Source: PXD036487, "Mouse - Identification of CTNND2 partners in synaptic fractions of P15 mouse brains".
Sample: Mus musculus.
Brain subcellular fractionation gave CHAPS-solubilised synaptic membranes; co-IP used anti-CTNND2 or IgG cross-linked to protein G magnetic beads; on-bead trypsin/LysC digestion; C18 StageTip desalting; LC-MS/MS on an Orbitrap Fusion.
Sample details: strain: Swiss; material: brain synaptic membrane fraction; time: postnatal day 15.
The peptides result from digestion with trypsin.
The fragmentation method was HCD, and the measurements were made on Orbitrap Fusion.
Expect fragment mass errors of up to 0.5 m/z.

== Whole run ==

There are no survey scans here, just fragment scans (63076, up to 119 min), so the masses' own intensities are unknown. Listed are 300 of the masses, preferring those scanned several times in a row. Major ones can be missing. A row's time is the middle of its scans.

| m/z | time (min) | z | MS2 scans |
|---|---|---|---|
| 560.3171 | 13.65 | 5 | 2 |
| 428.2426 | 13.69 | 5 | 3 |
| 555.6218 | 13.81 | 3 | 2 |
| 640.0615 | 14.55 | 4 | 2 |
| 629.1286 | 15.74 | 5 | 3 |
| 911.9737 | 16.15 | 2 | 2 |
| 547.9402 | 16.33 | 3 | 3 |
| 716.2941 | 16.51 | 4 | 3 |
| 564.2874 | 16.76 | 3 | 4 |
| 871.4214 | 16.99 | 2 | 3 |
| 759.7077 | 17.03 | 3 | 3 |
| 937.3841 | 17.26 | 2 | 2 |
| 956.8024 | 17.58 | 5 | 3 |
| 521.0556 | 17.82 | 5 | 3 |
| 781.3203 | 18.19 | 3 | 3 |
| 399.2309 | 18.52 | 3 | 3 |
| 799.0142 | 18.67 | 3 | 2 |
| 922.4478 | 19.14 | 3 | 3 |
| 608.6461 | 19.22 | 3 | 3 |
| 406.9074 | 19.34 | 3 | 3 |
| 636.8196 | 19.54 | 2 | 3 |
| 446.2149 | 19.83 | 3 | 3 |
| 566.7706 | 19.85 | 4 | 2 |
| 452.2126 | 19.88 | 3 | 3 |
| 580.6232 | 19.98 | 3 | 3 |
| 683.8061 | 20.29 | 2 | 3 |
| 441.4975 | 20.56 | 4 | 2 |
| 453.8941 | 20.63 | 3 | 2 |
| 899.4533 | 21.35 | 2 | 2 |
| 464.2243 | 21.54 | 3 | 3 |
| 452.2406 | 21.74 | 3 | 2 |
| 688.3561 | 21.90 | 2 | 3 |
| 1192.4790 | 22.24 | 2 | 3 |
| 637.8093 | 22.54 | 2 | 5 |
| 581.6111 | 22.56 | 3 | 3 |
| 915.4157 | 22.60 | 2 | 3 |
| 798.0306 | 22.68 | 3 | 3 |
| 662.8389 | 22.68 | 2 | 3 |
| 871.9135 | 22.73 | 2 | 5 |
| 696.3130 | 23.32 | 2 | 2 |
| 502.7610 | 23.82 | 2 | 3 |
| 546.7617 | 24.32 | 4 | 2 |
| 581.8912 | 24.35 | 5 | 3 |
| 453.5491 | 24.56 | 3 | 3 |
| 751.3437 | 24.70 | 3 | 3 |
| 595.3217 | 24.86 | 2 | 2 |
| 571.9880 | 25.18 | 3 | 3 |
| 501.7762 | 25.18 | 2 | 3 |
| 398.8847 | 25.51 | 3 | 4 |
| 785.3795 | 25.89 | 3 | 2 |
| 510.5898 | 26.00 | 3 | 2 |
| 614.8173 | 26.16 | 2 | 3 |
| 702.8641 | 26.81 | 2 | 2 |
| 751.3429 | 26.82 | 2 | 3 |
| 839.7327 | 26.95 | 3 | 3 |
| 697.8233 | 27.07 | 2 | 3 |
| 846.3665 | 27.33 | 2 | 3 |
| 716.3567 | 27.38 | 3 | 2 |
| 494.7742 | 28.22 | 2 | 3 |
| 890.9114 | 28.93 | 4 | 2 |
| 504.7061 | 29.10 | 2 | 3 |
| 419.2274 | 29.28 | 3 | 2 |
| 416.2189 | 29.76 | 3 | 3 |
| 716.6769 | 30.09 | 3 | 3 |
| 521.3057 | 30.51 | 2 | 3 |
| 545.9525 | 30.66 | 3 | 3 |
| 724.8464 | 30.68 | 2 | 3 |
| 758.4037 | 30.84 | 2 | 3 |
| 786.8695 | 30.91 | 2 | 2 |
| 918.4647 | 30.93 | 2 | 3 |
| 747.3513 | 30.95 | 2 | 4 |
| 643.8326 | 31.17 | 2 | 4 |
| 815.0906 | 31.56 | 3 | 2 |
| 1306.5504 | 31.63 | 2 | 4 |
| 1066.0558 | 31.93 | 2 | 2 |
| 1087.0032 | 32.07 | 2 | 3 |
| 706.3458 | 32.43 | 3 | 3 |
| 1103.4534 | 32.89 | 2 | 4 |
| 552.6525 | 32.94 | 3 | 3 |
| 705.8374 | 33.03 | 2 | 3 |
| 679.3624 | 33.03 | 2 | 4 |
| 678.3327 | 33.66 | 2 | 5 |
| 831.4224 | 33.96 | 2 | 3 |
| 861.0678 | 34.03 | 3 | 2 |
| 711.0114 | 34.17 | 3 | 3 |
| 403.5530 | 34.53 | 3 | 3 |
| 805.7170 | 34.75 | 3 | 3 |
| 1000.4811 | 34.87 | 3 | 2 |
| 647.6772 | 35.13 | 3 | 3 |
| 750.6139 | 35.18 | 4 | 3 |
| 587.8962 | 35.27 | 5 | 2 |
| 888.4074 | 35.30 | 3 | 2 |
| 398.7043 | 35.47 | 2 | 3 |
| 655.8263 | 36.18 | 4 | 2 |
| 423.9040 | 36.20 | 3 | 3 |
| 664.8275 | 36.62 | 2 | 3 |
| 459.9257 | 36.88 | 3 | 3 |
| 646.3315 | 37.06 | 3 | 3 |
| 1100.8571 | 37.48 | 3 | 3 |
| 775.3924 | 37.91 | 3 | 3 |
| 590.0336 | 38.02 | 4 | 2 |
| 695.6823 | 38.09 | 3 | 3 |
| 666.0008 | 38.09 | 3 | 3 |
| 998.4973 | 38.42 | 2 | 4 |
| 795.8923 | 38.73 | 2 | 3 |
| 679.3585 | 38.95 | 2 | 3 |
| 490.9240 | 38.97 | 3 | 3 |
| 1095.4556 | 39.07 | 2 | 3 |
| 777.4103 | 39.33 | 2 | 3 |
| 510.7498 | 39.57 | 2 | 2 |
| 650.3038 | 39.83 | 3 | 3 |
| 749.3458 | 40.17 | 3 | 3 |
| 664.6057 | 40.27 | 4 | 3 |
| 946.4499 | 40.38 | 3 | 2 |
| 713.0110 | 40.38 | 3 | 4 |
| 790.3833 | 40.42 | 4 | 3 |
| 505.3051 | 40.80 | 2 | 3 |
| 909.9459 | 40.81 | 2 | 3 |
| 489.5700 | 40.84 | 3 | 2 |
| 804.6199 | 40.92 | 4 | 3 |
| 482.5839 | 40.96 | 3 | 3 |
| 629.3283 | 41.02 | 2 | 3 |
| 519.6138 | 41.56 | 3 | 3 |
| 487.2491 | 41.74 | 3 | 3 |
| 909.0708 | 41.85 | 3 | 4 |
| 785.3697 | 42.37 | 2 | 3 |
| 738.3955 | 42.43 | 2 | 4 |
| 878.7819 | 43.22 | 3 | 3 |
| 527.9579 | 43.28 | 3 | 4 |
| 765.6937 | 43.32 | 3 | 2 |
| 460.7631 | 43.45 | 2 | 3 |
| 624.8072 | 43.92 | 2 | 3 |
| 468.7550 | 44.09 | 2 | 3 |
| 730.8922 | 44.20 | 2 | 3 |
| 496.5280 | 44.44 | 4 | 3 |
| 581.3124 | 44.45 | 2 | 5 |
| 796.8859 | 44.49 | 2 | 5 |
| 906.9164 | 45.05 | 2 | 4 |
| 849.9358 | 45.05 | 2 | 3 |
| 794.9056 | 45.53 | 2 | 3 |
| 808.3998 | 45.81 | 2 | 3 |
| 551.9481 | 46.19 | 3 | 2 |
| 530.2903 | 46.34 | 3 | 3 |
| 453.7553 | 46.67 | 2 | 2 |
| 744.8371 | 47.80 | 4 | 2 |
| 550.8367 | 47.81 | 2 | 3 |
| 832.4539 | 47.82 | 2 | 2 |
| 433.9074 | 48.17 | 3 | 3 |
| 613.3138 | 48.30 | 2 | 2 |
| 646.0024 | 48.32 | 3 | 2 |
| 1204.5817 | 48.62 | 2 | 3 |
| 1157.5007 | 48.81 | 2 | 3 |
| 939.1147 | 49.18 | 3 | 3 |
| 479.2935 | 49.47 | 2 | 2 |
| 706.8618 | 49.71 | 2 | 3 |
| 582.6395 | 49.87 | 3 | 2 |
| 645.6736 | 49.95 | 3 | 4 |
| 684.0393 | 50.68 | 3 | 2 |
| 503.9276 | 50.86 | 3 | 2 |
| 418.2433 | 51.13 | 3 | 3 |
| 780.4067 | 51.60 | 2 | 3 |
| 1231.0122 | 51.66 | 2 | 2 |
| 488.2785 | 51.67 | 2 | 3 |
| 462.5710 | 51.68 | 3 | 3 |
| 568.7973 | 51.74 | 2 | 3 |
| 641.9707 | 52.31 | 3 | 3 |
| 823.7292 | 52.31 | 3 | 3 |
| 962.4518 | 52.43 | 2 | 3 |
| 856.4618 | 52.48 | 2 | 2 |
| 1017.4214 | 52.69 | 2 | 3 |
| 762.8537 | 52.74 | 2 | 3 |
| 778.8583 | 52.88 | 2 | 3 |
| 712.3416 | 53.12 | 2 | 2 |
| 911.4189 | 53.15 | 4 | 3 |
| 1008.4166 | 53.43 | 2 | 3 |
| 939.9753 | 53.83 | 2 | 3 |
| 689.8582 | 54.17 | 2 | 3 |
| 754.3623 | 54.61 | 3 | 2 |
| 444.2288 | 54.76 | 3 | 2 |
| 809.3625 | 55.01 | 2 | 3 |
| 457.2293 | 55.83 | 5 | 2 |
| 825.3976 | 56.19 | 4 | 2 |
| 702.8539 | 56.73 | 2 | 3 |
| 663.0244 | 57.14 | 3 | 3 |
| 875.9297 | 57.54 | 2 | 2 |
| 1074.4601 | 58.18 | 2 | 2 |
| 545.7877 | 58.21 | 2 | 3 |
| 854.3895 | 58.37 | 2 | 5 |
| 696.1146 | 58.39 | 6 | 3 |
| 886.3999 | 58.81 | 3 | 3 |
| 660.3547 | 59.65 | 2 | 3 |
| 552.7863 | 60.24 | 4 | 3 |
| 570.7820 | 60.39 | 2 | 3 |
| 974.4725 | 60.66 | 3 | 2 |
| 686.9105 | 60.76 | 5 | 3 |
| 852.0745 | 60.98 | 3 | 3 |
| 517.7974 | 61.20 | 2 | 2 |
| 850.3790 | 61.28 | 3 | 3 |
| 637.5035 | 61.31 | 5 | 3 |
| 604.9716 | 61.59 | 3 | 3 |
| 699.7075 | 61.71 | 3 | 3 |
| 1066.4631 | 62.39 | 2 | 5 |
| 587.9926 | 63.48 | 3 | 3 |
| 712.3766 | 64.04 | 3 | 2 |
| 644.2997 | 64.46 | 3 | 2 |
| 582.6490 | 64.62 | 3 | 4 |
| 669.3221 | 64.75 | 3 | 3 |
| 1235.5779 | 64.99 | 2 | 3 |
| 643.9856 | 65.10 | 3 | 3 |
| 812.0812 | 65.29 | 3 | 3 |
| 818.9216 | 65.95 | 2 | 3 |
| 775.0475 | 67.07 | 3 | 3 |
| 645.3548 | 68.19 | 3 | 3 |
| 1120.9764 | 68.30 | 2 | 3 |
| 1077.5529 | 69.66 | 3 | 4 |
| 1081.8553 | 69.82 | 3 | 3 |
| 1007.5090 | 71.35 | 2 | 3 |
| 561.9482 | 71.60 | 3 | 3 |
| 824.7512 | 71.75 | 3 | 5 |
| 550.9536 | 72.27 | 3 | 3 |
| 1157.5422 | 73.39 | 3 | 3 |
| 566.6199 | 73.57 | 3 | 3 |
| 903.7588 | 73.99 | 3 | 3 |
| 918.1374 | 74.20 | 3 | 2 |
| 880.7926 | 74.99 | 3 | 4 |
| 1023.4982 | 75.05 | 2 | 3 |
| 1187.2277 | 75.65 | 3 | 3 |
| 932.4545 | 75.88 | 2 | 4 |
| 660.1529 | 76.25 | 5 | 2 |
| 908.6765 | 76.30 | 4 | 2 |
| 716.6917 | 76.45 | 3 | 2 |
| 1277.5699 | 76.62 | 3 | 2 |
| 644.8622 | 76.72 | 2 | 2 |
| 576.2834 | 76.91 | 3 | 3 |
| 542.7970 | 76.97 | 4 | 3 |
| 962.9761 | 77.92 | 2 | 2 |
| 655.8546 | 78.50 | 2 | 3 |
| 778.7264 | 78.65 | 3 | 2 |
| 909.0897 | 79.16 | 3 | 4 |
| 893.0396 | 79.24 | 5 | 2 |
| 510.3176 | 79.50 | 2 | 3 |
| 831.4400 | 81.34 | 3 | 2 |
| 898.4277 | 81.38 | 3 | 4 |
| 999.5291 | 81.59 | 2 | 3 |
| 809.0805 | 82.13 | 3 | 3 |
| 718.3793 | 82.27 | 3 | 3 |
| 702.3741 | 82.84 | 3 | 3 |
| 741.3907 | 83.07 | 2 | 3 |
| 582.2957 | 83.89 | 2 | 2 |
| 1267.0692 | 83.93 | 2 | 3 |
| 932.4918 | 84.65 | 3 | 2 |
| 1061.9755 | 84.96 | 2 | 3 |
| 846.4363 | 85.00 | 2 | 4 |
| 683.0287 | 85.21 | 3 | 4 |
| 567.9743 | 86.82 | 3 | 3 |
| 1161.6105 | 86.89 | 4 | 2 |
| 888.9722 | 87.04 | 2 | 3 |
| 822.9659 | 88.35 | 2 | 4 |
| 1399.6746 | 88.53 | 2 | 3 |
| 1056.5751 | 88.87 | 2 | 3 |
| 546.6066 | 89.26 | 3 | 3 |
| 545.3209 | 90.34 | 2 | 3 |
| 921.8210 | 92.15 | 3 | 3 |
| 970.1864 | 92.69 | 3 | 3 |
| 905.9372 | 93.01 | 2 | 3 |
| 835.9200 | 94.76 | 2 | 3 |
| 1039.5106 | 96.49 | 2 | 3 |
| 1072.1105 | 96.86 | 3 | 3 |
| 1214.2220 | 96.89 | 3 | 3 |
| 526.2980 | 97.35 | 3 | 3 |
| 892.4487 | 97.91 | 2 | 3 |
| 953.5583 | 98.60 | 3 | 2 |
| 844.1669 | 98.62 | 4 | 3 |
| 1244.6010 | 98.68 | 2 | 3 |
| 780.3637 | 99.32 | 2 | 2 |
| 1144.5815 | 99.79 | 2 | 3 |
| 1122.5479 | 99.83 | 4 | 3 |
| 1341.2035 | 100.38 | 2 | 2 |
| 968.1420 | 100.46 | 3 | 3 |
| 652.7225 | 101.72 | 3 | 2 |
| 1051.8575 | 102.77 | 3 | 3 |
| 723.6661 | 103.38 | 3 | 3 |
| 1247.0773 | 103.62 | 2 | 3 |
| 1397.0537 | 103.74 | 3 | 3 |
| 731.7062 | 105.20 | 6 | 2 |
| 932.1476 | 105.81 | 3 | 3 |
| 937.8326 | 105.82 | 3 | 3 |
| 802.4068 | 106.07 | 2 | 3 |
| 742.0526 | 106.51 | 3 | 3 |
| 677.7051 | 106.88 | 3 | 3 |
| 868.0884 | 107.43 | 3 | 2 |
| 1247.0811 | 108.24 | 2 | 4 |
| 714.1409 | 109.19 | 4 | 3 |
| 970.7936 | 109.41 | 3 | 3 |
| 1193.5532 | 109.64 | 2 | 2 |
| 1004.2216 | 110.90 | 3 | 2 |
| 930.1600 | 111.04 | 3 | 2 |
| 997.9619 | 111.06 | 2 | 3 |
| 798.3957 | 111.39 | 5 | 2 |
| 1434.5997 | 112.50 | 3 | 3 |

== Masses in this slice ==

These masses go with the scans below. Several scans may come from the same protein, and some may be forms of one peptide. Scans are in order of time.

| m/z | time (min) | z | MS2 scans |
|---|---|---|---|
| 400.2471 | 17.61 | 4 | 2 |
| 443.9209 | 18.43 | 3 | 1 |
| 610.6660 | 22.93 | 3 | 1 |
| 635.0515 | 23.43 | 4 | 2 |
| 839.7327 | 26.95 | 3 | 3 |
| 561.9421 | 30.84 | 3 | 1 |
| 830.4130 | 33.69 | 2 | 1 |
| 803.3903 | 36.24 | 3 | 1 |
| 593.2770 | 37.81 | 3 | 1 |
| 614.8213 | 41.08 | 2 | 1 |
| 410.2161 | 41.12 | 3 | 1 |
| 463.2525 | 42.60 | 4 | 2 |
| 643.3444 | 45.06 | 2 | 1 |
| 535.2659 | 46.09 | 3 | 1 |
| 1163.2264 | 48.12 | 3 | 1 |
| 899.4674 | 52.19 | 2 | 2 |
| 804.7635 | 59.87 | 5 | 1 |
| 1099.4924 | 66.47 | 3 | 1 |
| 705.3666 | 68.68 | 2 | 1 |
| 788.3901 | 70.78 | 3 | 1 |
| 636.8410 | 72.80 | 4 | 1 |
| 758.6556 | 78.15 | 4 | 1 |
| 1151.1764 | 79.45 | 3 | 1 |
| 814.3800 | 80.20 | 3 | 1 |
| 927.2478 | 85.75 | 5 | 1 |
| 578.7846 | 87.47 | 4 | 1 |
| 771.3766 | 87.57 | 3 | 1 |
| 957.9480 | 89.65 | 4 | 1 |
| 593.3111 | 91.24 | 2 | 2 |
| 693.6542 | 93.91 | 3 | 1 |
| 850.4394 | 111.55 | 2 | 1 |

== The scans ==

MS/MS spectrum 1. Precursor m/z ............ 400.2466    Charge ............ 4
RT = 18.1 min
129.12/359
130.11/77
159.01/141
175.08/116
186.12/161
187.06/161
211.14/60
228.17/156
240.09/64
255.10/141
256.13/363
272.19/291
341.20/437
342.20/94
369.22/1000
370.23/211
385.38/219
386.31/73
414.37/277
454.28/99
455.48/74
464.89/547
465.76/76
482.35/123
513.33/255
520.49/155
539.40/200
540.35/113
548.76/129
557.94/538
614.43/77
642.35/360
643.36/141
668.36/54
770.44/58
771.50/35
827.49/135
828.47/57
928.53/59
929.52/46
Likeliest peptide: QQLLVSLKVALETR [45%]; or INVSVSKNLNLKLR [5%]; or none of these [50%]
Different peptides fit this precursor.
Source protein: Anaphase-promoting complex subunit 2 (Anapc2, Q8BZQ7), if the peptide is right
Labelled peaks for the first candidate: 129.12 [b2++], 175.08 [y1], 240.09 [b2-NH3]

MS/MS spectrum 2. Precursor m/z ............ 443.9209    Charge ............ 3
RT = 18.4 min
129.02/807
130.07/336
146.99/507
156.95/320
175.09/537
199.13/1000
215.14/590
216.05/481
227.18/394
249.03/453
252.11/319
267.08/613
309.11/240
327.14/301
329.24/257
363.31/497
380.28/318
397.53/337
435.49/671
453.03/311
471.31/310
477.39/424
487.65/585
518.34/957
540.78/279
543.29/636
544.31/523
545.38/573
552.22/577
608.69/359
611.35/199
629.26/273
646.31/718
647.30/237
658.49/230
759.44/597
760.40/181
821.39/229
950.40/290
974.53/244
Likeliest peptide: LLESQLQSQKR [99%]
Source protein: Unconventional myosin-Va (Myo5a, Q99104)
Labelled peaks: 175.09 [y1], 199.13 [a2], 227.18 [b2], 380.28 [y6++], 487.65 [y8++], 518.34 [y4], 552.22 [y9++], 608.69 [y10++], 629.26 [y5-NH3], 646.31 [y5], 647.30 [y5 iso1], 759.44 [y6], 760.40 [y6 iso1], 974.53 [y8]

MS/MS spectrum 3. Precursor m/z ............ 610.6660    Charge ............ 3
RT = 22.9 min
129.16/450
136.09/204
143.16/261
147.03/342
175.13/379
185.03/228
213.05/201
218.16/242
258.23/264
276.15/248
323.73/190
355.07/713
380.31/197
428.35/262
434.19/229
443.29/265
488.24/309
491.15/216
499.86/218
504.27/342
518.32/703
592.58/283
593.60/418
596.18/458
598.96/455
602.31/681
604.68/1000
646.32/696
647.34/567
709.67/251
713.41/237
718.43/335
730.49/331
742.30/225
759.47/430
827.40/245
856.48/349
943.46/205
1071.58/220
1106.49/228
Compared with scan 2, the neutral mass is about 500.24 Da heavier. Recurring here: that scan's y1, y4, y5, y6 and y6++.
Likeliest peptide: ETNRLLESQLQSQKR [90%]
Source protein: Unconventional myosin-Va (Myo5a, Q99104)
Labelled peaks: 175.13 [y1], 213.05 [b2-H2O], 323.73 [y5++], 380.31 [y6++], 488.24 [y8++], 518.32 [y4], 604.68 [precursor-H2O+++], 646.32 [y5], 759.47 [y6], 856.48 [b7], 943.46 [b8], 1071.58 [b9]

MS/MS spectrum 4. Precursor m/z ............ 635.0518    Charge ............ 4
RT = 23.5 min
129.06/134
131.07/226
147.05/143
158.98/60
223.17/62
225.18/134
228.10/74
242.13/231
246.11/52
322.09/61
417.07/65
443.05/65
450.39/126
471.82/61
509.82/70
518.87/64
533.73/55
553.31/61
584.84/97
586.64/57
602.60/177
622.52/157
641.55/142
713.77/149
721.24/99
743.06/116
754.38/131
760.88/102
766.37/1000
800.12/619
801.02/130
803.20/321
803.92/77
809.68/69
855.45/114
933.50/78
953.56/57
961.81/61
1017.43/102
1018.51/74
Likeliest peptide: LQASSEGHEPQEDDDLAQRGQVK [90%]
Source protein: Small ribosomal subunit protein mS23 (Mrps23, Q8VE22)
Labelled peaks: 129.06 [y1-H2O], 147.05 [y1], 225.18 [b2-NH3], 228.10 [y2-H2O], 242.13 [b2], 246.11 [y2], 450.39 [y8++], 518.87 [b10++], 533.73 [y14+++], 622.52 [y16+++ or y11++], 641.55 [y17+++], 713.77 [y19+++], 766.37 [y21+++], 800.12 [y14++], 855.45 [y15-H2O++], 961.81 [y17++], 1017.43 [y18-NH3++ or y18-H2O++]

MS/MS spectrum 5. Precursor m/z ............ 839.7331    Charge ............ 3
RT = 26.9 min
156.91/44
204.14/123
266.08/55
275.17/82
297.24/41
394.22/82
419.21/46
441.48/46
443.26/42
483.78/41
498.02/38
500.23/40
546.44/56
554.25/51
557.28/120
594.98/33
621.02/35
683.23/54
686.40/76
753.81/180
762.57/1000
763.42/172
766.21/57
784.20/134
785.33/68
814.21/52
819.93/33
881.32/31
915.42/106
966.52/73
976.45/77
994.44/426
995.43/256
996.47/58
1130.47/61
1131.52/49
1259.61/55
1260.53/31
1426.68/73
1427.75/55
Likeliest peptide: TEGHEETPLPPAQSQTQEGGPAAGK [99%]
Source protein: Microtubule-associated protein 6 (Map6, Q7TSJ2)
Labelled peaks: 204.14 [y2], 275.17 [y3], 443.26 [y5], 500.23 [y6], 546.44 [b10++], 554.25 [b5], 557.28 [y7], 594.98 [b11++], 683.23 [b6], 686.40 [y8], 753.81 [y16-NH3++ or y16-H2O++], 762.57 [y16++], 766.21 [b7-H2O], 784.20 [b7], 785.33 [b7 iso1], 881.32 [b8], 915.42 [y10], 966.52 [a9], 976.45 [b9-H2O], 994.44 [b9], 995.43 [b9 iso1], 1130.47 [y12], 1131.52 [y12 iso1], 1259.61 [b12], 1260.53 [b12 iso1], 1426.68 [y15], 1427.75 [y15 iso1]

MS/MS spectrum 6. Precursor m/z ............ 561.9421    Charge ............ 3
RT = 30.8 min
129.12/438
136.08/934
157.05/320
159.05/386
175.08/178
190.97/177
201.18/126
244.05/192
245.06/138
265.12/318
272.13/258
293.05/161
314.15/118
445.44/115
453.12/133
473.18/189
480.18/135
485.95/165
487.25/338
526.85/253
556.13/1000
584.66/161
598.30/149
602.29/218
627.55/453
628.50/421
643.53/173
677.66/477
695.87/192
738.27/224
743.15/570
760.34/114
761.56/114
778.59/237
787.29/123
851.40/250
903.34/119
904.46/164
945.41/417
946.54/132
Likeliest peptide: QAMVSDRTEAFTTAR [99%]
Source protein: ATP-binding cassette sub-family D member 2 (Abcd2, Q61285)
Labelled peaks: 157.05 [y1-H2O], 175.08 [y1], 314.15 [b3-NH3], 445.44 [b8++], 526.85 [y9++], 556.13 [precursor-H2O+++], 584.66 [y10++], 627.55 [y11++], 677.66 [y12++], 743.15 [y13++], 778.59 [y14++]

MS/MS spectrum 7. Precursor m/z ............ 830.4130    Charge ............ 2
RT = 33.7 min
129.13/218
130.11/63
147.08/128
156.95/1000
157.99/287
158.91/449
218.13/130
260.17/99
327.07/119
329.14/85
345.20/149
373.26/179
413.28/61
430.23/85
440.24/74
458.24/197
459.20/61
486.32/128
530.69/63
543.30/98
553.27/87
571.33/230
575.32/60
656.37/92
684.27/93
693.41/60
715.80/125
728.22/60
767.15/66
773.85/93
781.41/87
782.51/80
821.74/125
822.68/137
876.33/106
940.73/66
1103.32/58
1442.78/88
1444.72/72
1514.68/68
Likeliest peptide: NDVERLQLSEEEAK [90%]
Source protein: Unconventional myosin-Va (Myo5a, Q99104)
Labelled peaks: 129.13 [y1-H2O], 147.08 [y1], 218.13 [y2], 329.14 [b3], 430.23 [a4], 440.24 [b4-H2O], 458.24 [b4], 715.80 [y12++], 773.85 [y13++], 821.74 [precursor-H2O++], 940.73 [a8], 1442.78 [b12]

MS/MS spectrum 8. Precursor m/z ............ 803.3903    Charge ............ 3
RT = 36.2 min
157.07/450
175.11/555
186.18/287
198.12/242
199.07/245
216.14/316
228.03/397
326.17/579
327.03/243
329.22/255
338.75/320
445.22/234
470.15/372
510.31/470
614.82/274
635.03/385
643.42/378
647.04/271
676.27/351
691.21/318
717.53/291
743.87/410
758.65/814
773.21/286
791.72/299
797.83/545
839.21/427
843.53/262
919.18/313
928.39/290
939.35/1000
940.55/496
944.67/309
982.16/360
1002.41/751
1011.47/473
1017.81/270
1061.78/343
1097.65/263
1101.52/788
Likeliest peptide: QSASFGSPVHSEALAPESVSHQR [90%]
Source protein: MKIAA4127 protein (Bltp3a, Q570Z6)
Labelled peaks: 157.07 [y1-H2O], 175.11 [y1], 198.12 [b2-H2O], 199.07 [b2-NH3], 216.14 [b2], 643.42 [b13++], 843.53 [b9-H2O], 939.35 [y8], 944.67 [y18++], 1017.81 [y19++], 1061.78 [y20++]

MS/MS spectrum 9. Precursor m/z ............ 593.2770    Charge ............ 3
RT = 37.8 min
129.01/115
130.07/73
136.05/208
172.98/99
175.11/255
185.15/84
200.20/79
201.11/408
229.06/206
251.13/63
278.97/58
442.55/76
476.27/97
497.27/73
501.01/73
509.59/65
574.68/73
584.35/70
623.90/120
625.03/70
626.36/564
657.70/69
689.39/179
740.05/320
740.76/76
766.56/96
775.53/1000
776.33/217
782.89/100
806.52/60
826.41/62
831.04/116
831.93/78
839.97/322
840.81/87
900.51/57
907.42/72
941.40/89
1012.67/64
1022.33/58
Likeliest peptide: VEATMVEQREEWDR [99%]
Source protein: Small ribosomal subunit protein uS5m (Mrps5, Q99N87)
Labelled peaks: 175.11 [y1], 201.11 [a2], 229.06 [b2], 476.27 [y3], 509.59 [y7++], 623.90 [y9++], 689.39 [y10++], 740.05 [y11++], 766.56 [y12-H2O++], 775.53 [y12++], 831.04 [y13-H2O++], 839.97 [y13++]

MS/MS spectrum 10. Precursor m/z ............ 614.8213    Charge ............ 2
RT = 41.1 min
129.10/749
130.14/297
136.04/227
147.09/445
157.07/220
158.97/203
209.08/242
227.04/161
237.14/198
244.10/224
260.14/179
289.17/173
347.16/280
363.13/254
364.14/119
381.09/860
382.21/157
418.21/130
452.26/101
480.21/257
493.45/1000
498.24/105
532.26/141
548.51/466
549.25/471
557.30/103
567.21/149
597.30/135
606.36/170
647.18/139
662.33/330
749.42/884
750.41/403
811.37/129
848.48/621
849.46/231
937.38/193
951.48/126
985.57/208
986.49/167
Likeliest peptide: DQHVSIMASLK [99%]
Source protein: Microtubule-associated protein 6 (Map6, Q7TSJ2)
Labelled peaks: 129.10 [y1-H2O], 147.09 [y1], 227.04 [b2-NH3], 244.10 [b2], 260.14 [y2], 347.16 [y3], 363.13 [b3-H2O], 381.09 [b3], 382.21 [b3 iso1], 418.21 [y4], 452.26 [a4], 480.21 [b4], 493.45 [y9++], 532.26 [y5-NH3], 549.25 [y5], 557.30 [y10++], 567.21 [b5], 662.33 [y6], 749.42 [y7], 750.41 [y7 iso1], 811.37 [b7], 848.48 [y8], 849.46 [y8 iso1], 951.48 [b9-H2O], 985.57 [y9], 986.49 [y9 iso1]

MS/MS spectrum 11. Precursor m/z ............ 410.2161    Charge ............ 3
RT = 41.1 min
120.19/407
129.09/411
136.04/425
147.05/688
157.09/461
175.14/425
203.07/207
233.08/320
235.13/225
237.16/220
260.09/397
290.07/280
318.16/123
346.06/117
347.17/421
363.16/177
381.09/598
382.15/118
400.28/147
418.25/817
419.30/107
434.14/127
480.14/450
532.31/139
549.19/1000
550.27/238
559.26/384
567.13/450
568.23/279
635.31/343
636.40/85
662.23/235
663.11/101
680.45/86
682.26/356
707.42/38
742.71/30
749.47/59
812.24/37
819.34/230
The same neutral mass as scan 10, at another charge and at about the same time. The peaks in common include that scan's b4, b5, y1, y2, y3, y4, y5 and y7.
Likeliest peptide: DQHVSIMASLK [99%]
Source protein: Microtubule-associated protein 6 (Map6, Q7TSJ2)
Labelled peaks: 129.09 [y1-H2O], 147.05 [y1], 260.09 [y2], 347.17 [y3], 363.16 [b3-H2O], 381.09 [b3], 382.15 [b3 iso1], 400.28 [y4-H2O], 418.25 [y4], 419.30 [y4 iso1], 480.14 [b4], 549.19 [y5], 550.27 [y5 iso1], 567.13 [b5], 662.23 [y6 or b6-H2O], 749.47 [y7]

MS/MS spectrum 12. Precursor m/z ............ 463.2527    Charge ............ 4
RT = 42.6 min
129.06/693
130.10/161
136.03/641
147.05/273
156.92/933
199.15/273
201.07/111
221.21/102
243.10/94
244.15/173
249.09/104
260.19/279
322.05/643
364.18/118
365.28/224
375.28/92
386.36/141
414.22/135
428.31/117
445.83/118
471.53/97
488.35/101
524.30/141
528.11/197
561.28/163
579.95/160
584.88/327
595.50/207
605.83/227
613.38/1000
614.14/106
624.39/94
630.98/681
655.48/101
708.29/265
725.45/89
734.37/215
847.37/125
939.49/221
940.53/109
Likeliest peptide: LLGKEVPEHITEEDLK [99%]
Source protein: tRNA methyltransferase 10 homolog C (Trmt10c, Q3UFY8)
Labelled peaks: 129.06 [y1-H2O], 147.05 [y1], 199.15 [a2], 243.10 [y2-NH3], 260.19 [y2], 375.28 [y3], 524.30 [b5-NH3], 579.95 [y15+++], 605.83 [y10++], 655.48 [y11++], 734.37 [y6], 847.37 [y7]

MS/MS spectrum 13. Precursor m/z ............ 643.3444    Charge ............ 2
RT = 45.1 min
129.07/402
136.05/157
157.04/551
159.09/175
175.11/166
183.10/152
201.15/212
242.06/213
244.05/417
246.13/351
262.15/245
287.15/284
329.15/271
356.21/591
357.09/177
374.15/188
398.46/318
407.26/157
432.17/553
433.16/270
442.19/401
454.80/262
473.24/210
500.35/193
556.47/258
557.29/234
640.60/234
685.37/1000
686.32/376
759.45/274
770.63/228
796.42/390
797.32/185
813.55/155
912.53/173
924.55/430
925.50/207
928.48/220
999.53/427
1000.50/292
Likeliest peptide: (ac)-MLSVQPDTKPK [99%]
Source protein: LIM domain only protein 3 (Lmo3, Q8BZL8)
Labelled peaks: 129.07 [y1-H2O], 244.05 [y2], 287.15 [b2], 356.21 [b3-H2O], 357.09 [b3-H2O iso1], 374.15 [b3], 407.26 [y7++], 473.24 [b4 or y4], 500.35 [y9++], 685.37 [y6], 686.32 [y6 iso1], 796.42 [b7-NH3 or y7-NH3], 813.55 [y7 or b7], 912.53 [y8], 999.53 [y9], 1000.50 [y9 iso1]

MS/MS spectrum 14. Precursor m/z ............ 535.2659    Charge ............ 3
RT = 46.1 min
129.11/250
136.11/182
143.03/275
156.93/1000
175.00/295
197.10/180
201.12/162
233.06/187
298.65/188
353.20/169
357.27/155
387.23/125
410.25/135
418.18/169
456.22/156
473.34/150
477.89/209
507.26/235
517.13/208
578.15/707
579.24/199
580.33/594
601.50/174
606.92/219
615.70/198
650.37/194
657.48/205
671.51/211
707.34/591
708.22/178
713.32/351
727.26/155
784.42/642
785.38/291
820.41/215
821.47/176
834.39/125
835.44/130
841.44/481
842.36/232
Likeliest peptide: ARDIQEALEACQTR [99%]
Source protein: Transmembrane and coiled-coil domains protein 1 (Tmcc1, Q69ZZ6)
Labelled peaks: 175.00 [y1], 357.27 [b6++], 387.23 [y3-NH3], 456.22 [b4], 507.26 [y4], 578.15 [y5], 579.24 [y5 iso1], 707.34 [y6], 708.22 [y6 iso1], 713.32 [b6], 784.42 [b7], 785.38 [b7 iso1], 820.41 [y7]

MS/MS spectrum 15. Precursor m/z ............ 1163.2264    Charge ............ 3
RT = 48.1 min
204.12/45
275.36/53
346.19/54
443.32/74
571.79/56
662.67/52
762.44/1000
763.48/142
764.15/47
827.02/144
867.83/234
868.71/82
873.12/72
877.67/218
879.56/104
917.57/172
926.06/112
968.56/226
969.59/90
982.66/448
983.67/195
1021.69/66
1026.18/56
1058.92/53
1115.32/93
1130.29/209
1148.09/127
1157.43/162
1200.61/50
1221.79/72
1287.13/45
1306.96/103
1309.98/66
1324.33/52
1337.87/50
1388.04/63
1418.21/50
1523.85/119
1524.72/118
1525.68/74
Likeliest peptide: AGPAWMVTRTEGHEETPLPPAQSQTQEGGPAAGK as its M+1 isotope [75%]; or AGPAWMVTRTEGHEETPLPPAQ(deam)SQTQEGGPAAGK [10%]; or none of these [15%]
Deamidation and a 13C precursor both add about 1 Da.
Source protein: Microtubule-associated protein 6 (Map6, Q7TSJ2)
Labelled peaks for the first candidate: 204.12 [y2], 275.36 [y3], 346.19 [y4], 443.32 [y5], 762.44 [b14++ or y16++], 827.02 [b15++], 867.83 [y18++], 877.67 [b16++], 926.06 [b17++], 982.66 [y20++ or b18++], 1115.32 [b21++], 1200.61 [b11], 1388.04 [y27++], 1523.85 [y16 or b14]

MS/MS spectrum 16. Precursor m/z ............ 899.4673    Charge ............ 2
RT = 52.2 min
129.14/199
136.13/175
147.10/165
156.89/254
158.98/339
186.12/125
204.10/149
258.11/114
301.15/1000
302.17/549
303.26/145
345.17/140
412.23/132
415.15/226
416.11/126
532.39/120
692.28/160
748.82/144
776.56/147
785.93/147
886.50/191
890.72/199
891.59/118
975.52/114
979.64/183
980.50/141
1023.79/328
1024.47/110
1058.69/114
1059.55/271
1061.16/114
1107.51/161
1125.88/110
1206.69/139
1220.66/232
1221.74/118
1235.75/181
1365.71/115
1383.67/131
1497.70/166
Likeliest peptide: no peptide assigned

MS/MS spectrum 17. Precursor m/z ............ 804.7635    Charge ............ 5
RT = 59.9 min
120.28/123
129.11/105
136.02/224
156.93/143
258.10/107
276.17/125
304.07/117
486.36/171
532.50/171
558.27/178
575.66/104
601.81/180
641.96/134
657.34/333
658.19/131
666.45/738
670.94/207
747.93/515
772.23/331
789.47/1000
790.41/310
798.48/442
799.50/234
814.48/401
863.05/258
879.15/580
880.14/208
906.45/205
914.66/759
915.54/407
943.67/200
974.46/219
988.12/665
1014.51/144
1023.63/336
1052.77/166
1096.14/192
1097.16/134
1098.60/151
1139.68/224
Likeliest peptide: RTDSTHSSNESEYTFSSEFAETEDIAPRTEEPIEK [99%]
Source protein: Unconventional myosin-Va (Myo5a, Q99104)
Labelled peaks: 120.28 [imm(F)], 129.11 [a1 or y1-H2O], 136.02 [imm(Y)], 258.10 [b2 or y2-H2O], 276.17 [y2], 486.36 [y4], 558.27 [b10++], 601.81 [b11++], 641.96 [y11++], 666.45 [b12++], 747.93 [b13++], 798.48 [b14++ or b21+++], 814.48 [y14++], 879.15 [y15++], 914.66 [y16++], 988.12 [y17++], 1014.51 [b18-H2O++], 1023.63 [b18++], 1052.77 [y18++], 1096.14 [y19++], 1098.60 [y9], 1139.68 [y20++]

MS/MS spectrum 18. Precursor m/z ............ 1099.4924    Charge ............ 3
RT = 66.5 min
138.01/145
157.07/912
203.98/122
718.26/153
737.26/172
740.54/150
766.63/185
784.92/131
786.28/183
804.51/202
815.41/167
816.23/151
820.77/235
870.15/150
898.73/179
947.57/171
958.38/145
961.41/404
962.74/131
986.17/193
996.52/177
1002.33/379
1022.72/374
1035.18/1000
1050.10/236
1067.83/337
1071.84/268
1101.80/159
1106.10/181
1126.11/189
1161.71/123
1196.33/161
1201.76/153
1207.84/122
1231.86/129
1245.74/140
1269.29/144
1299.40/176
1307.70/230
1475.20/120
Likeliest peptide: unknown

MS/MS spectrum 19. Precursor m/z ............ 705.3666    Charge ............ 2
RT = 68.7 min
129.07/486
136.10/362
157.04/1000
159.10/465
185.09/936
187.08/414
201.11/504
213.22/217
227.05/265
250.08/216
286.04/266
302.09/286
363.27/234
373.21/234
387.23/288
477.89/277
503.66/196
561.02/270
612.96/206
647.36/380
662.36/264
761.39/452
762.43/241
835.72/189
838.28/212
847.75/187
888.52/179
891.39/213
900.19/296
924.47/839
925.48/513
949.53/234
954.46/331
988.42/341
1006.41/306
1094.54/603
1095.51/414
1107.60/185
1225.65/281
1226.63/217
Likeliest peptide: ALMGLYNGQVLCK [99%]
Source protein: Trifunctional enzyme subunit alpha, mitochondrial (Hadha, Q8BMS1)
Labelled peaks: 129.07 [y1-H2O], 136.10 [imm(Y)], 157.04 [a2], 185.09 [b2], 250.08 [y2], 363.27 [y3], 373.21 [b4], 647.36 [y6], 761.39 [y7], 762.43 [y7 iso1], 924.47 [y8], 925.48 [y8 iso1], 1094.54 [y10], 1095.51 [y10 iso1], 1225.65 [y11], 1226.63 [y11 iso1]

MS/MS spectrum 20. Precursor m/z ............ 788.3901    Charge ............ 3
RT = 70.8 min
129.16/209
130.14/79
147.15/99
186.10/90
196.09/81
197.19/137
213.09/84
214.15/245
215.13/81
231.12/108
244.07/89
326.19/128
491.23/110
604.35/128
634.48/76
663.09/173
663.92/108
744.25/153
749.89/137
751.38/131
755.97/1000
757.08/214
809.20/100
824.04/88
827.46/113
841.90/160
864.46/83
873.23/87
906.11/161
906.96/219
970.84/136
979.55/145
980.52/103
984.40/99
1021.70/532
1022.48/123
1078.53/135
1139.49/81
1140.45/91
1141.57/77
Likeliest peptide: KAPEGESQPMTEVDLFISTQR [90%]
Source protein: Amyloid-beta A4 precursor protein-binding family A member 1 (Apba1, B2RUJ5)
Labelled peaks: 491.23 [y4], 604.35 [y5], 634.48 [b12-H2O++], 751.38 [y6], 824.04 [y14-H2O++], 827.46 [b8], 864.46 [y7], 979.55 [y8], 1078.53 [y9], 1139.49 [b11-NH3]

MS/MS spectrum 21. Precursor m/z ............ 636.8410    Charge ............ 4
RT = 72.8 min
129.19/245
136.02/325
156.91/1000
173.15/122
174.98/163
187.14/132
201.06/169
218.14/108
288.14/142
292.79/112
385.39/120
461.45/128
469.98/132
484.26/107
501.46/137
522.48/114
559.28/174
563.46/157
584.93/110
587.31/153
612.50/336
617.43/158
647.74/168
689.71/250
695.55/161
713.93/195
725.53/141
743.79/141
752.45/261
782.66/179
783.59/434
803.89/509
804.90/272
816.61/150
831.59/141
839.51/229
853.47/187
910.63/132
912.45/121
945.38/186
Likeliest peptide: LRTIQLNVCNSEEVEKAVETIR [99%]
Source protein: D-beta-hydroxybutyrate dehydrogenase, mitochondrial (Bdh1, Q80XN0)
Labelled peaks: 136.02 [b2++], 156.91 [y1-H2O], 174.98 [y1], 288.14 [y2], 469.98 [b8++], 484.26 [b4], 587.31 [y10++], 612.50 [b5], 617.43 [y5], 695.55 [y12++], 725.53 [b6], 752.45 [y13++], 803.89 [y14++], 816.61 [y7], 839.51 [b7], 853.47 [y15++], 910.63 [y16++ or a8], 945.38 [y8]

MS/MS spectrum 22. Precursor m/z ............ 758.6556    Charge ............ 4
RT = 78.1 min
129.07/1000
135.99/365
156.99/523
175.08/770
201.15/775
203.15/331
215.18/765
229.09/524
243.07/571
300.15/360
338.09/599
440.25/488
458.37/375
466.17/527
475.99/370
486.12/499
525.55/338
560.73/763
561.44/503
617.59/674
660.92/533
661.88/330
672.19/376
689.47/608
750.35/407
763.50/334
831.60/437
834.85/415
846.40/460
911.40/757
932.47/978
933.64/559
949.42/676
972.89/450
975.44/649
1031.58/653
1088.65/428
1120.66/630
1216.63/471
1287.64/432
Likeliest peptide: LEKSPKPVVAAISGSCLGGGLELAIACQYR as its M+1 isotope [70%]; or LEKSPKPVVAAISGSCLGGGLELAIACQ(deam)YR [15%]
Deamidation and a 13C precursor both add about 1 Da.
Source protein: Trifunctional enzyme subunit alpha, mitochondrial (Hadha, Q8BMS1)
Labelled peaks for the first candidate: 135.99 [imm(Y)], 175.08 [y1], 215.18 [a2], 243.07 [b2], 338.09 [y2], 440.25 [b8++ or b4-H2O], 466.17 [y3], 525.55 [b10++], 660.92 [b13++], 689.47 [b14++], 1031.58 [b10-H2O], 1120.66 [b11], 1216.63 [b12-NH3], 1287.64 [y26++]

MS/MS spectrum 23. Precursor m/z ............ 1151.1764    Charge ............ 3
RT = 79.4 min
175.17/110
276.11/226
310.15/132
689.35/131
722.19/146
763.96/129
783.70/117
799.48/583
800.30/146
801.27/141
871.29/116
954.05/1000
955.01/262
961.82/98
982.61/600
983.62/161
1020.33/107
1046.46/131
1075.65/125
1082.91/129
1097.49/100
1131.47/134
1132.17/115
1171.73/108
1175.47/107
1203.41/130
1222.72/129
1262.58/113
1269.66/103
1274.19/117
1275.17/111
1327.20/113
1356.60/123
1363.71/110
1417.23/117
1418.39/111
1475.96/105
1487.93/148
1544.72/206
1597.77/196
Likeliest peptide: ERGWSGNTWGGVSIGPPDPGPNGETYEDFDTR as its M+1 isotope [35%]; or none of these [65%]
Source protein: Small ribosomal subunit protein uS5m (Mrps5, Q99N87), if the peptide is right
Labelled peaks: 175.17 [y1], 276.11 [y2], 799.48 [y14++], 871.29 [b8-NH3], 954.05 [y17++], 982.61 [y18++], 1046.46 [y8], 1082.91 [y20++], 1131.47 [b10], 1132.17 [y21++], 1175.47 [y9], 1203.41 [b24++], 1269.66 [b12-H2O], 1356.60 [b13-H2O], 1544.72 [b15], 1597.77 [y14]

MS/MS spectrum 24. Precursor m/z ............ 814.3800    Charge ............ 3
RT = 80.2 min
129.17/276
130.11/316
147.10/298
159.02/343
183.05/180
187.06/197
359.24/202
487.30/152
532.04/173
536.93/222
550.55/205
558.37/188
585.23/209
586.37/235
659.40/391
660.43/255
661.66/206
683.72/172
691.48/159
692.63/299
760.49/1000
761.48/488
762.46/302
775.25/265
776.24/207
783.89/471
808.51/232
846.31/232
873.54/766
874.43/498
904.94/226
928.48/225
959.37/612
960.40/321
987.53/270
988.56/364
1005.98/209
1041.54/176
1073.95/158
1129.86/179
Likeliest peptide: KTDDDAEAICSMCNALTTAQIVK [99%]
Source protein: Unconventional myosin-Va (Myo5a, Q99104)
Labelled peaks: 129.17 [y1-H2O], 130.11 [y1-NH3], 147.10 [y1], 359.24 [y3], 487.30 [y4], 532.04 [b10++], 558.37 [y5], 659.40 [y6], 683.72 [b13-NH3++ or b13-H2O++], 692.63 [b13++], 760.49 [y7], 761.48 [y7 iso1], 775.25 [b7], 808.51 [precursor-H2O+++], 846.31 [b8], 873.54 [y8], 874.43 [y8 iso1], 959.37 [b9], 960.40 [b9 iso1], 1041.54 [y10-NH3]

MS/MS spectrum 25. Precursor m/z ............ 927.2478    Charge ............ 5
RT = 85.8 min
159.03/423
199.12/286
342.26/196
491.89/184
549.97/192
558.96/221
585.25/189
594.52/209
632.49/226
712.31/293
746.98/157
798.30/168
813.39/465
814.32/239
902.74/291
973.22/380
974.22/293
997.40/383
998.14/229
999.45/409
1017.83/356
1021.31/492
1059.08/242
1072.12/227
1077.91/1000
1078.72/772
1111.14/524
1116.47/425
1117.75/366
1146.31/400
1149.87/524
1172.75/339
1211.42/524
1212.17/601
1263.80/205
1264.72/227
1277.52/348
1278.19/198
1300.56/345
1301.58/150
Likeliest peptide: unassigned

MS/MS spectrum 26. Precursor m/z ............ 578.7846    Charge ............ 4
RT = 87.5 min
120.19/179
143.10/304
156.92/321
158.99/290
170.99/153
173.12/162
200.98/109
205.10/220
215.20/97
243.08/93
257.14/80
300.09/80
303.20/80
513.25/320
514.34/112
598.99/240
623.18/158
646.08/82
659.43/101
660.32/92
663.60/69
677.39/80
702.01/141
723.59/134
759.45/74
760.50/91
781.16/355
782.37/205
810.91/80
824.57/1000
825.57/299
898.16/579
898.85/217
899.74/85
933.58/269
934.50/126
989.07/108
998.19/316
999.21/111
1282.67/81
Likeliest peptide: FGIEAFSDCLRYEMHPLGVK [99%]
Source protein: D-beta-hydroxybutyrate dehydrogenase, mitochondrial (Bdh1, Q80XN0)
Labelled peaks: 205.10 [b2], 257.14 [y5++], 300.09 [b3-H2O], 303.20 [y3], 513.25 [y5], 514.34 [y5 iso1], 598.99 [y15+++], 663.60 [y11-NH3++], 702.01 [b12++], 723.59 [y12++], 781.16 [y13++ or y7], 824.57 [y14++], 898.16 [y15++], 933.58 [y16++], 989.07 [y17-H2O++], 998.19 [y17++]

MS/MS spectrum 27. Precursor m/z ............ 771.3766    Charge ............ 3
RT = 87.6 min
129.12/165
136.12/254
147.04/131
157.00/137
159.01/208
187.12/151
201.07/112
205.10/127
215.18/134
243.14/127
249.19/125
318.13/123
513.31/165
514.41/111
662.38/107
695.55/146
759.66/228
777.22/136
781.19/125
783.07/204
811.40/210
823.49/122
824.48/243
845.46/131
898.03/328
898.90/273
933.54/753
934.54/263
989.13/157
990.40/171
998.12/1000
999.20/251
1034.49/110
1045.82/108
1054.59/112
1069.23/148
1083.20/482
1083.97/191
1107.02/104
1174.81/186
The same neutral mass as scan 26, at another charge and at about the same time. The peaks in common include scan 26's b2, y5, y14++, y15++, y16++ and y17++.
Likeliest peptide: FGIEAFSDCLRYEMHPLGVK [90%]
Source protein: D-beta-hydroxybutyrate dehydrogenase, mitochondrial (Bdh1, Q80XN0)
Labelled peaks: 129.12 [y1-H2O], 136.12 [imm(Y)], 147.04 [y1], 187.12 [b2-H2O], 205.10 [b2], 318.13 [b3], 513.31 [y5], 781.19 [y13++ or y7], 824.48 [y14++], 898.03 [y15++], 933.54 [y16++], 989.13 [y17-H2O++], 998.12 [y17++], 1054.59 [y18++], 1083.20 [y19++]

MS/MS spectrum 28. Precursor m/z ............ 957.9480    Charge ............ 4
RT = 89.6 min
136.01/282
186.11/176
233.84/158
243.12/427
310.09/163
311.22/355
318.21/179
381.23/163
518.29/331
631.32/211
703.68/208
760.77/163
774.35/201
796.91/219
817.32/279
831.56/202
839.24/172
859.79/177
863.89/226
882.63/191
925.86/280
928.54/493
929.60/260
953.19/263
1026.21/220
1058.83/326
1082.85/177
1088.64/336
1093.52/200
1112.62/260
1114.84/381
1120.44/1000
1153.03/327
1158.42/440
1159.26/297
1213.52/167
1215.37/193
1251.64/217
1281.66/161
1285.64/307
Likeliest peptide: ANGINPEDLSQKEYSDLLNTQDMYNDDLIHFSK as its M+1 isotope [85%]; or none of these [15%]
Source protein: Amyloid-beta A4 precursor protein-binding family A member 1 (Apba1, B2RUJ5)
Labelled peaks: 136.01 [imm(Y)], 186.11 [b2], 243.12 [b3], 381.23 [y3], 518.29 [y4], 631.32 [y5], 863.89 [y14++], 953.19 [precursor-H2O++++], 1088.64 [y9], 1093.52 [b20-NH3++ or b20-H2O++], 1120.44 [y28+++], 1158.42 [y29+++], 1251.64 [y10]

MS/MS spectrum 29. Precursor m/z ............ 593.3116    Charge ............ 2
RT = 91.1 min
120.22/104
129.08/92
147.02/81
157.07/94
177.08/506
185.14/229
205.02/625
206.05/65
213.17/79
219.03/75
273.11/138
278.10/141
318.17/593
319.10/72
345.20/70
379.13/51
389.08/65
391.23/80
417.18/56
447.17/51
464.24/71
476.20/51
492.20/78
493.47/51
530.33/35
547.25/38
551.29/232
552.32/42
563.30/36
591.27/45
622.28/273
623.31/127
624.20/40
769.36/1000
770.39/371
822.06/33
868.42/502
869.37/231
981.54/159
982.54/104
Likeliest peptide: GFLVFAGCLMK [99%]
Source protein: D-beta-hydroxybutyrate dehydrogenase, mitochondrial (Bdh1, Q80XN0)
Labelled peaks: 120.22 [imm(F)], 129.08 [y1-H2O], 147.02 [y1], 177.08 [a2], 205.02 [b2], 278.10 [y2], 318.17 [b3], 391.23 [y3], 417.18 [b4], 476.20 [y4-H2O], 547.25 [b5-NH3], 551.29 [y5], 552.32 [y5 iso1], 622.28 [y6], 623.31 [y6 iso1], 769.36 [y7], 770.39 [y7 iso1], 868.42 [y8], 869.37 [y8 iso1], 981.54 [y9], 982.54 [y9 iso1]

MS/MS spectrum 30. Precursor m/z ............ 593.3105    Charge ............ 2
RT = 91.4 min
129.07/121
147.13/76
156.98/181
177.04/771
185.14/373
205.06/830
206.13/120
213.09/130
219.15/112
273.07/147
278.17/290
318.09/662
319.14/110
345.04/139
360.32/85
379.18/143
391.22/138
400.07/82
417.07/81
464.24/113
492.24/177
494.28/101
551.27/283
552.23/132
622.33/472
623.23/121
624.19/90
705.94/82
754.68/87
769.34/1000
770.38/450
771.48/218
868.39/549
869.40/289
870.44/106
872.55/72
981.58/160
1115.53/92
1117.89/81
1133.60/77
The same precursor as scan 29 and at about the same time. Recurring here: that scan's y1, y2, y3, y5, y6, y7, y8 and y9.
Likeliest peptide: GFLVFAGCLMK [99%]
Source protein: D-beta-hydroxybutyrate dehydrogenase, mitochondrial (Bdh1, Q80XN0)
Labelled peaks: 129.07 [y1-H2O], 147.13 [y1], 177.04 [a2], 205.06 [b2], 278.17 [y2], 318.09 [b3], 391.22 [y3], 494.28 [y4], 551.27 [y5], 552.23 [y5 iso1], 622.33 [y6], 623.23 [y6 iso1], 769.34 [y7], 770.38 [y7 iso1], 868.39 [y8], 869.40 [y8 iso1], 981.58 [y9]

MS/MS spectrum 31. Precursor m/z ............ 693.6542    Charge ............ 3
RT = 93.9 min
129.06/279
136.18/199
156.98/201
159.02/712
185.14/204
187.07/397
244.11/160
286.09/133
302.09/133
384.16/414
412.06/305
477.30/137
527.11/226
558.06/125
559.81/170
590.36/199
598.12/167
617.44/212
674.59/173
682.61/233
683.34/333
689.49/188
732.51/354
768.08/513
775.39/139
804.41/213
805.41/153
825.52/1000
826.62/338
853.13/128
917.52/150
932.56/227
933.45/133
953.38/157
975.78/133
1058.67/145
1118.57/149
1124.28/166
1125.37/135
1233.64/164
Likeliest peptide: EGGWDAVMDWKDVLSGGEK [99%]
Source protein: ATP-binding cassette sub-family D member 2 (Abcd2, Q61285)
Labelled peaks: 129.06 [y1-H2O], 187.07 [b2], 244.11 [b3], 412.06 [y11+++], 477.30 [y5], 559.81 [y10++], 590.36 [y6], 617.44 [y11++], 689.49 [y7], 732.51 [y13++], 768.08 [y14++], 804.41 [y8], 825.52 [y15++], 932.56 [y9], 933.45 [y9 iso1], 975.78 [y18++], 1118.57 [y10], 1233.64 [y11]

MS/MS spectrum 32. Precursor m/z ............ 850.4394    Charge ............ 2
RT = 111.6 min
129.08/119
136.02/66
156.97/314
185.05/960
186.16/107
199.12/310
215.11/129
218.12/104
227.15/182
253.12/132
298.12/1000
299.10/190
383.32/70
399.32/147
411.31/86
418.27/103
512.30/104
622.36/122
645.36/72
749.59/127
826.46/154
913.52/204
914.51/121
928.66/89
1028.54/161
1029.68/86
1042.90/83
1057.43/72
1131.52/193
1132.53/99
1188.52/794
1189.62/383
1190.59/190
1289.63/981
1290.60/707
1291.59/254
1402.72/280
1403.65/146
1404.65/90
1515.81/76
Likeliest peptide: AILITGCDSGFGFSLAK [99%]
Source protein: D-beta-hydroxybutyrate dehydrogenase, mitochondrial (Bdh1, Q80XN0)
Labelled peaks: 129.08 [y1-H2O], 156.97 [a2], 185.05 [b2], 218.12 [y2], 298.12 [b3], 383.32 [a4], 411.31 [b4], 418.27 [y4], 512.30 [b5], 622.36 [y6], 645.36 [y13++], 749.59 [y15-H2O++], 826.46 [y8], 913.52 [y9], 914.51 [y9 iso1], 1028.54 [y10], 1029.68 [y10 iso1], 1131.52 [y11], 1132.53 [y11 iso1], 1188.52 [y12], 1189.62 [y12 iso1], 1289.63 [y13], 1290.60 [y13 iso1], 1402.72 [y14], 1403.65 [y14 iso1], 1515.81 [y15]

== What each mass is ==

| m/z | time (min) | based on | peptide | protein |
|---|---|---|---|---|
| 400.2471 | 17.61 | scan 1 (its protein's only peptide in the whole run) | QQLLVSLKVALETR (only a guess) | Anapc2, if the peptide is right (rests on one peptide) |
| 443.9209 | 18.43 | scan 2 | LLESQLQSQKR | Myo5a |
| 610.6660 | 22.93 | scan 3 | ETNRLLESQLQSQKR | Myo5a |
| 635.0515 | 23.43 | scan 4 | LQASSEGHEPQEDDDLAQRGQVK | Mrps23 |
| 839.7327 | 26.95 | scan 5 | TEGHEETPLPPAQSQTQEGGPAAGK | Map6 |
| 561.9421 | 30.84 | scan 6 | QAMVSDRTEAFTTAR | Abcd2 |
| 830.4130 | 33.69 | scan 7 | NDVERLQLSEEEAK | Myo5a |
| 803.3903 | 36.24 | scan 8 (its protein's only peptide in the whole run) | QSASFGSPVHSEALAPESVSHQR | Bltp3a (rests on one peptide) |
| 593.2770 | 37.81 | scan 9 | VEATMVEQREEWDR | Mrps5 |
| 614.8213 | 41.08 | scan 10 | DQHVSIMASLK | Map6 |
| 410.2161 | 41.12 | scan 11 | DQHVSIMASLK | Map6 |
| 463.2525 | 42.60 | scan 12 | LLGKEVPEHITEEDLK | Trmt10c |
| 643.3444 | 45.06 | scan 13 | (ac)-MLSVQPDTKPK | Lmo3 |
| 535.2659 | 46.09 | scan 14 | ARDIQEALEACQTR | Tmcc1 |
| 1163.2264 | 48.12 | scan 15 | AGPAWMVTRTEGHEETPLPPAQSQTQEGGPAAGK as its M+1 isotope (uncertain) | Map6 |
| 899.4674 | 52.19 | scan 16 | no label | - |
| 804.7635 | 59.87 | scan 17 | RTDSTHSSNESEYTFSSEFAETEDIAPRTEEPIEK | Myo5a |
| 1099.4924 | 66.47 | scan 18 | no label | - |
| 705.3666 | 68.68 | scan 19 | ALMGLYNGQVLCK | Hadha |
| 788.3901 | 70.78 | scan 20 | KAPEGESQPMTEVDLFISTQR | Apba1 |
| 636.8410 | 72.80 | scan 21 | LRTIQLNVCNSEEVEKAVETIR | Bdh1 |
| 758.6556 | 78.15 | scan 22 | LEKSPKPVVAAISGSCLGGGLELAIACQYR as its M+1 isotope (uncertain) | Hadha |
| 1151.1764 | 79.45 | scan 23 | ERGWSGNTWGGVSIGPPDPGPNGETYEDFDTR as its M+1 isotope (only a guess) | Mrps5, if the peptide is right |
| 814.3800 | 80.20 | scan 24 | KTDDDAEAICSMCNALTTAQIVK | Myo5a |
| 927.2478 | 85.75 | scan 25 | no label | - |
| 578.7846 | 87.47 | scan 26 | FGIEAFSDCLRYEMHPLGVK | Bdh1 |
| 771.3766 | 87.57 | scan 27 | FGIEAFSDCLRYEMHPLGVK | Bdh1 |
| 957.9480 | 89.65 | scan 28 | ANGINPEDLSQKEYSDLLNTQDMYNDDLIHFSK as its M+1 isotope | Apba1 |
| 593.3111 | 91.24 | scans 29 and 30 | GFLVFAGCLMK | Bdh1 |
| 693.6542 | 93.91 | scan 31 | EGGWDAVMDWKDVLSGGEK | Abcd2 |
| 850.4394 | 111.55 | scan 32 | AILITGCDSGFGFSLAK | Bdh1 |

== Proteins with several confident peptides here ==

- Scans 2, 3, 7, 17 and 24: 5 peptides of Unconventional myosin-Va (Myo5a, Q99104). These scans cover residues 966-979, 1112-1146, 1317-1331 and 1757-1779 of its 1853 residues.
- Scans 5, 10, 11 and 15: 3 peptides of Microtubule-associated protein 6 (Map6, Q7TSJ2). These scans cover residues 331-364 and 740-750 of its 906 residues.
- Scans 6 and 31: 2 peptides of ATP-binding cassette sub-family D member 2 (Abcd2, Q61285). These scans cover residues 381-395 and 597-615 of its 741 residues.
- Scans 19 and 22: 2 peptides of Trifunctional enzyme subunit alpha, mitochondrial (Hadha, Q8BMS1). These scans cover residues 130-159 and 338-350 of its 763 residues.
- Scans 20 and 28: 2 peptides of Amyloid-beta A4 precursor protein-binding family A member 1 (Apba1, B2RUJ5). These scans cover residues 510-530 and 623-655 of its 842 residues.
- Scans 21, 26, 27, 29, 30 and 32: 4 peptides of D-beta-hydroxybutyrate dehydrogenase, mitochondrial (Bdh1, Q80XN0). These scans cover residues 57-73, 79-89, 107-128 and 213-232 of its 343 residues.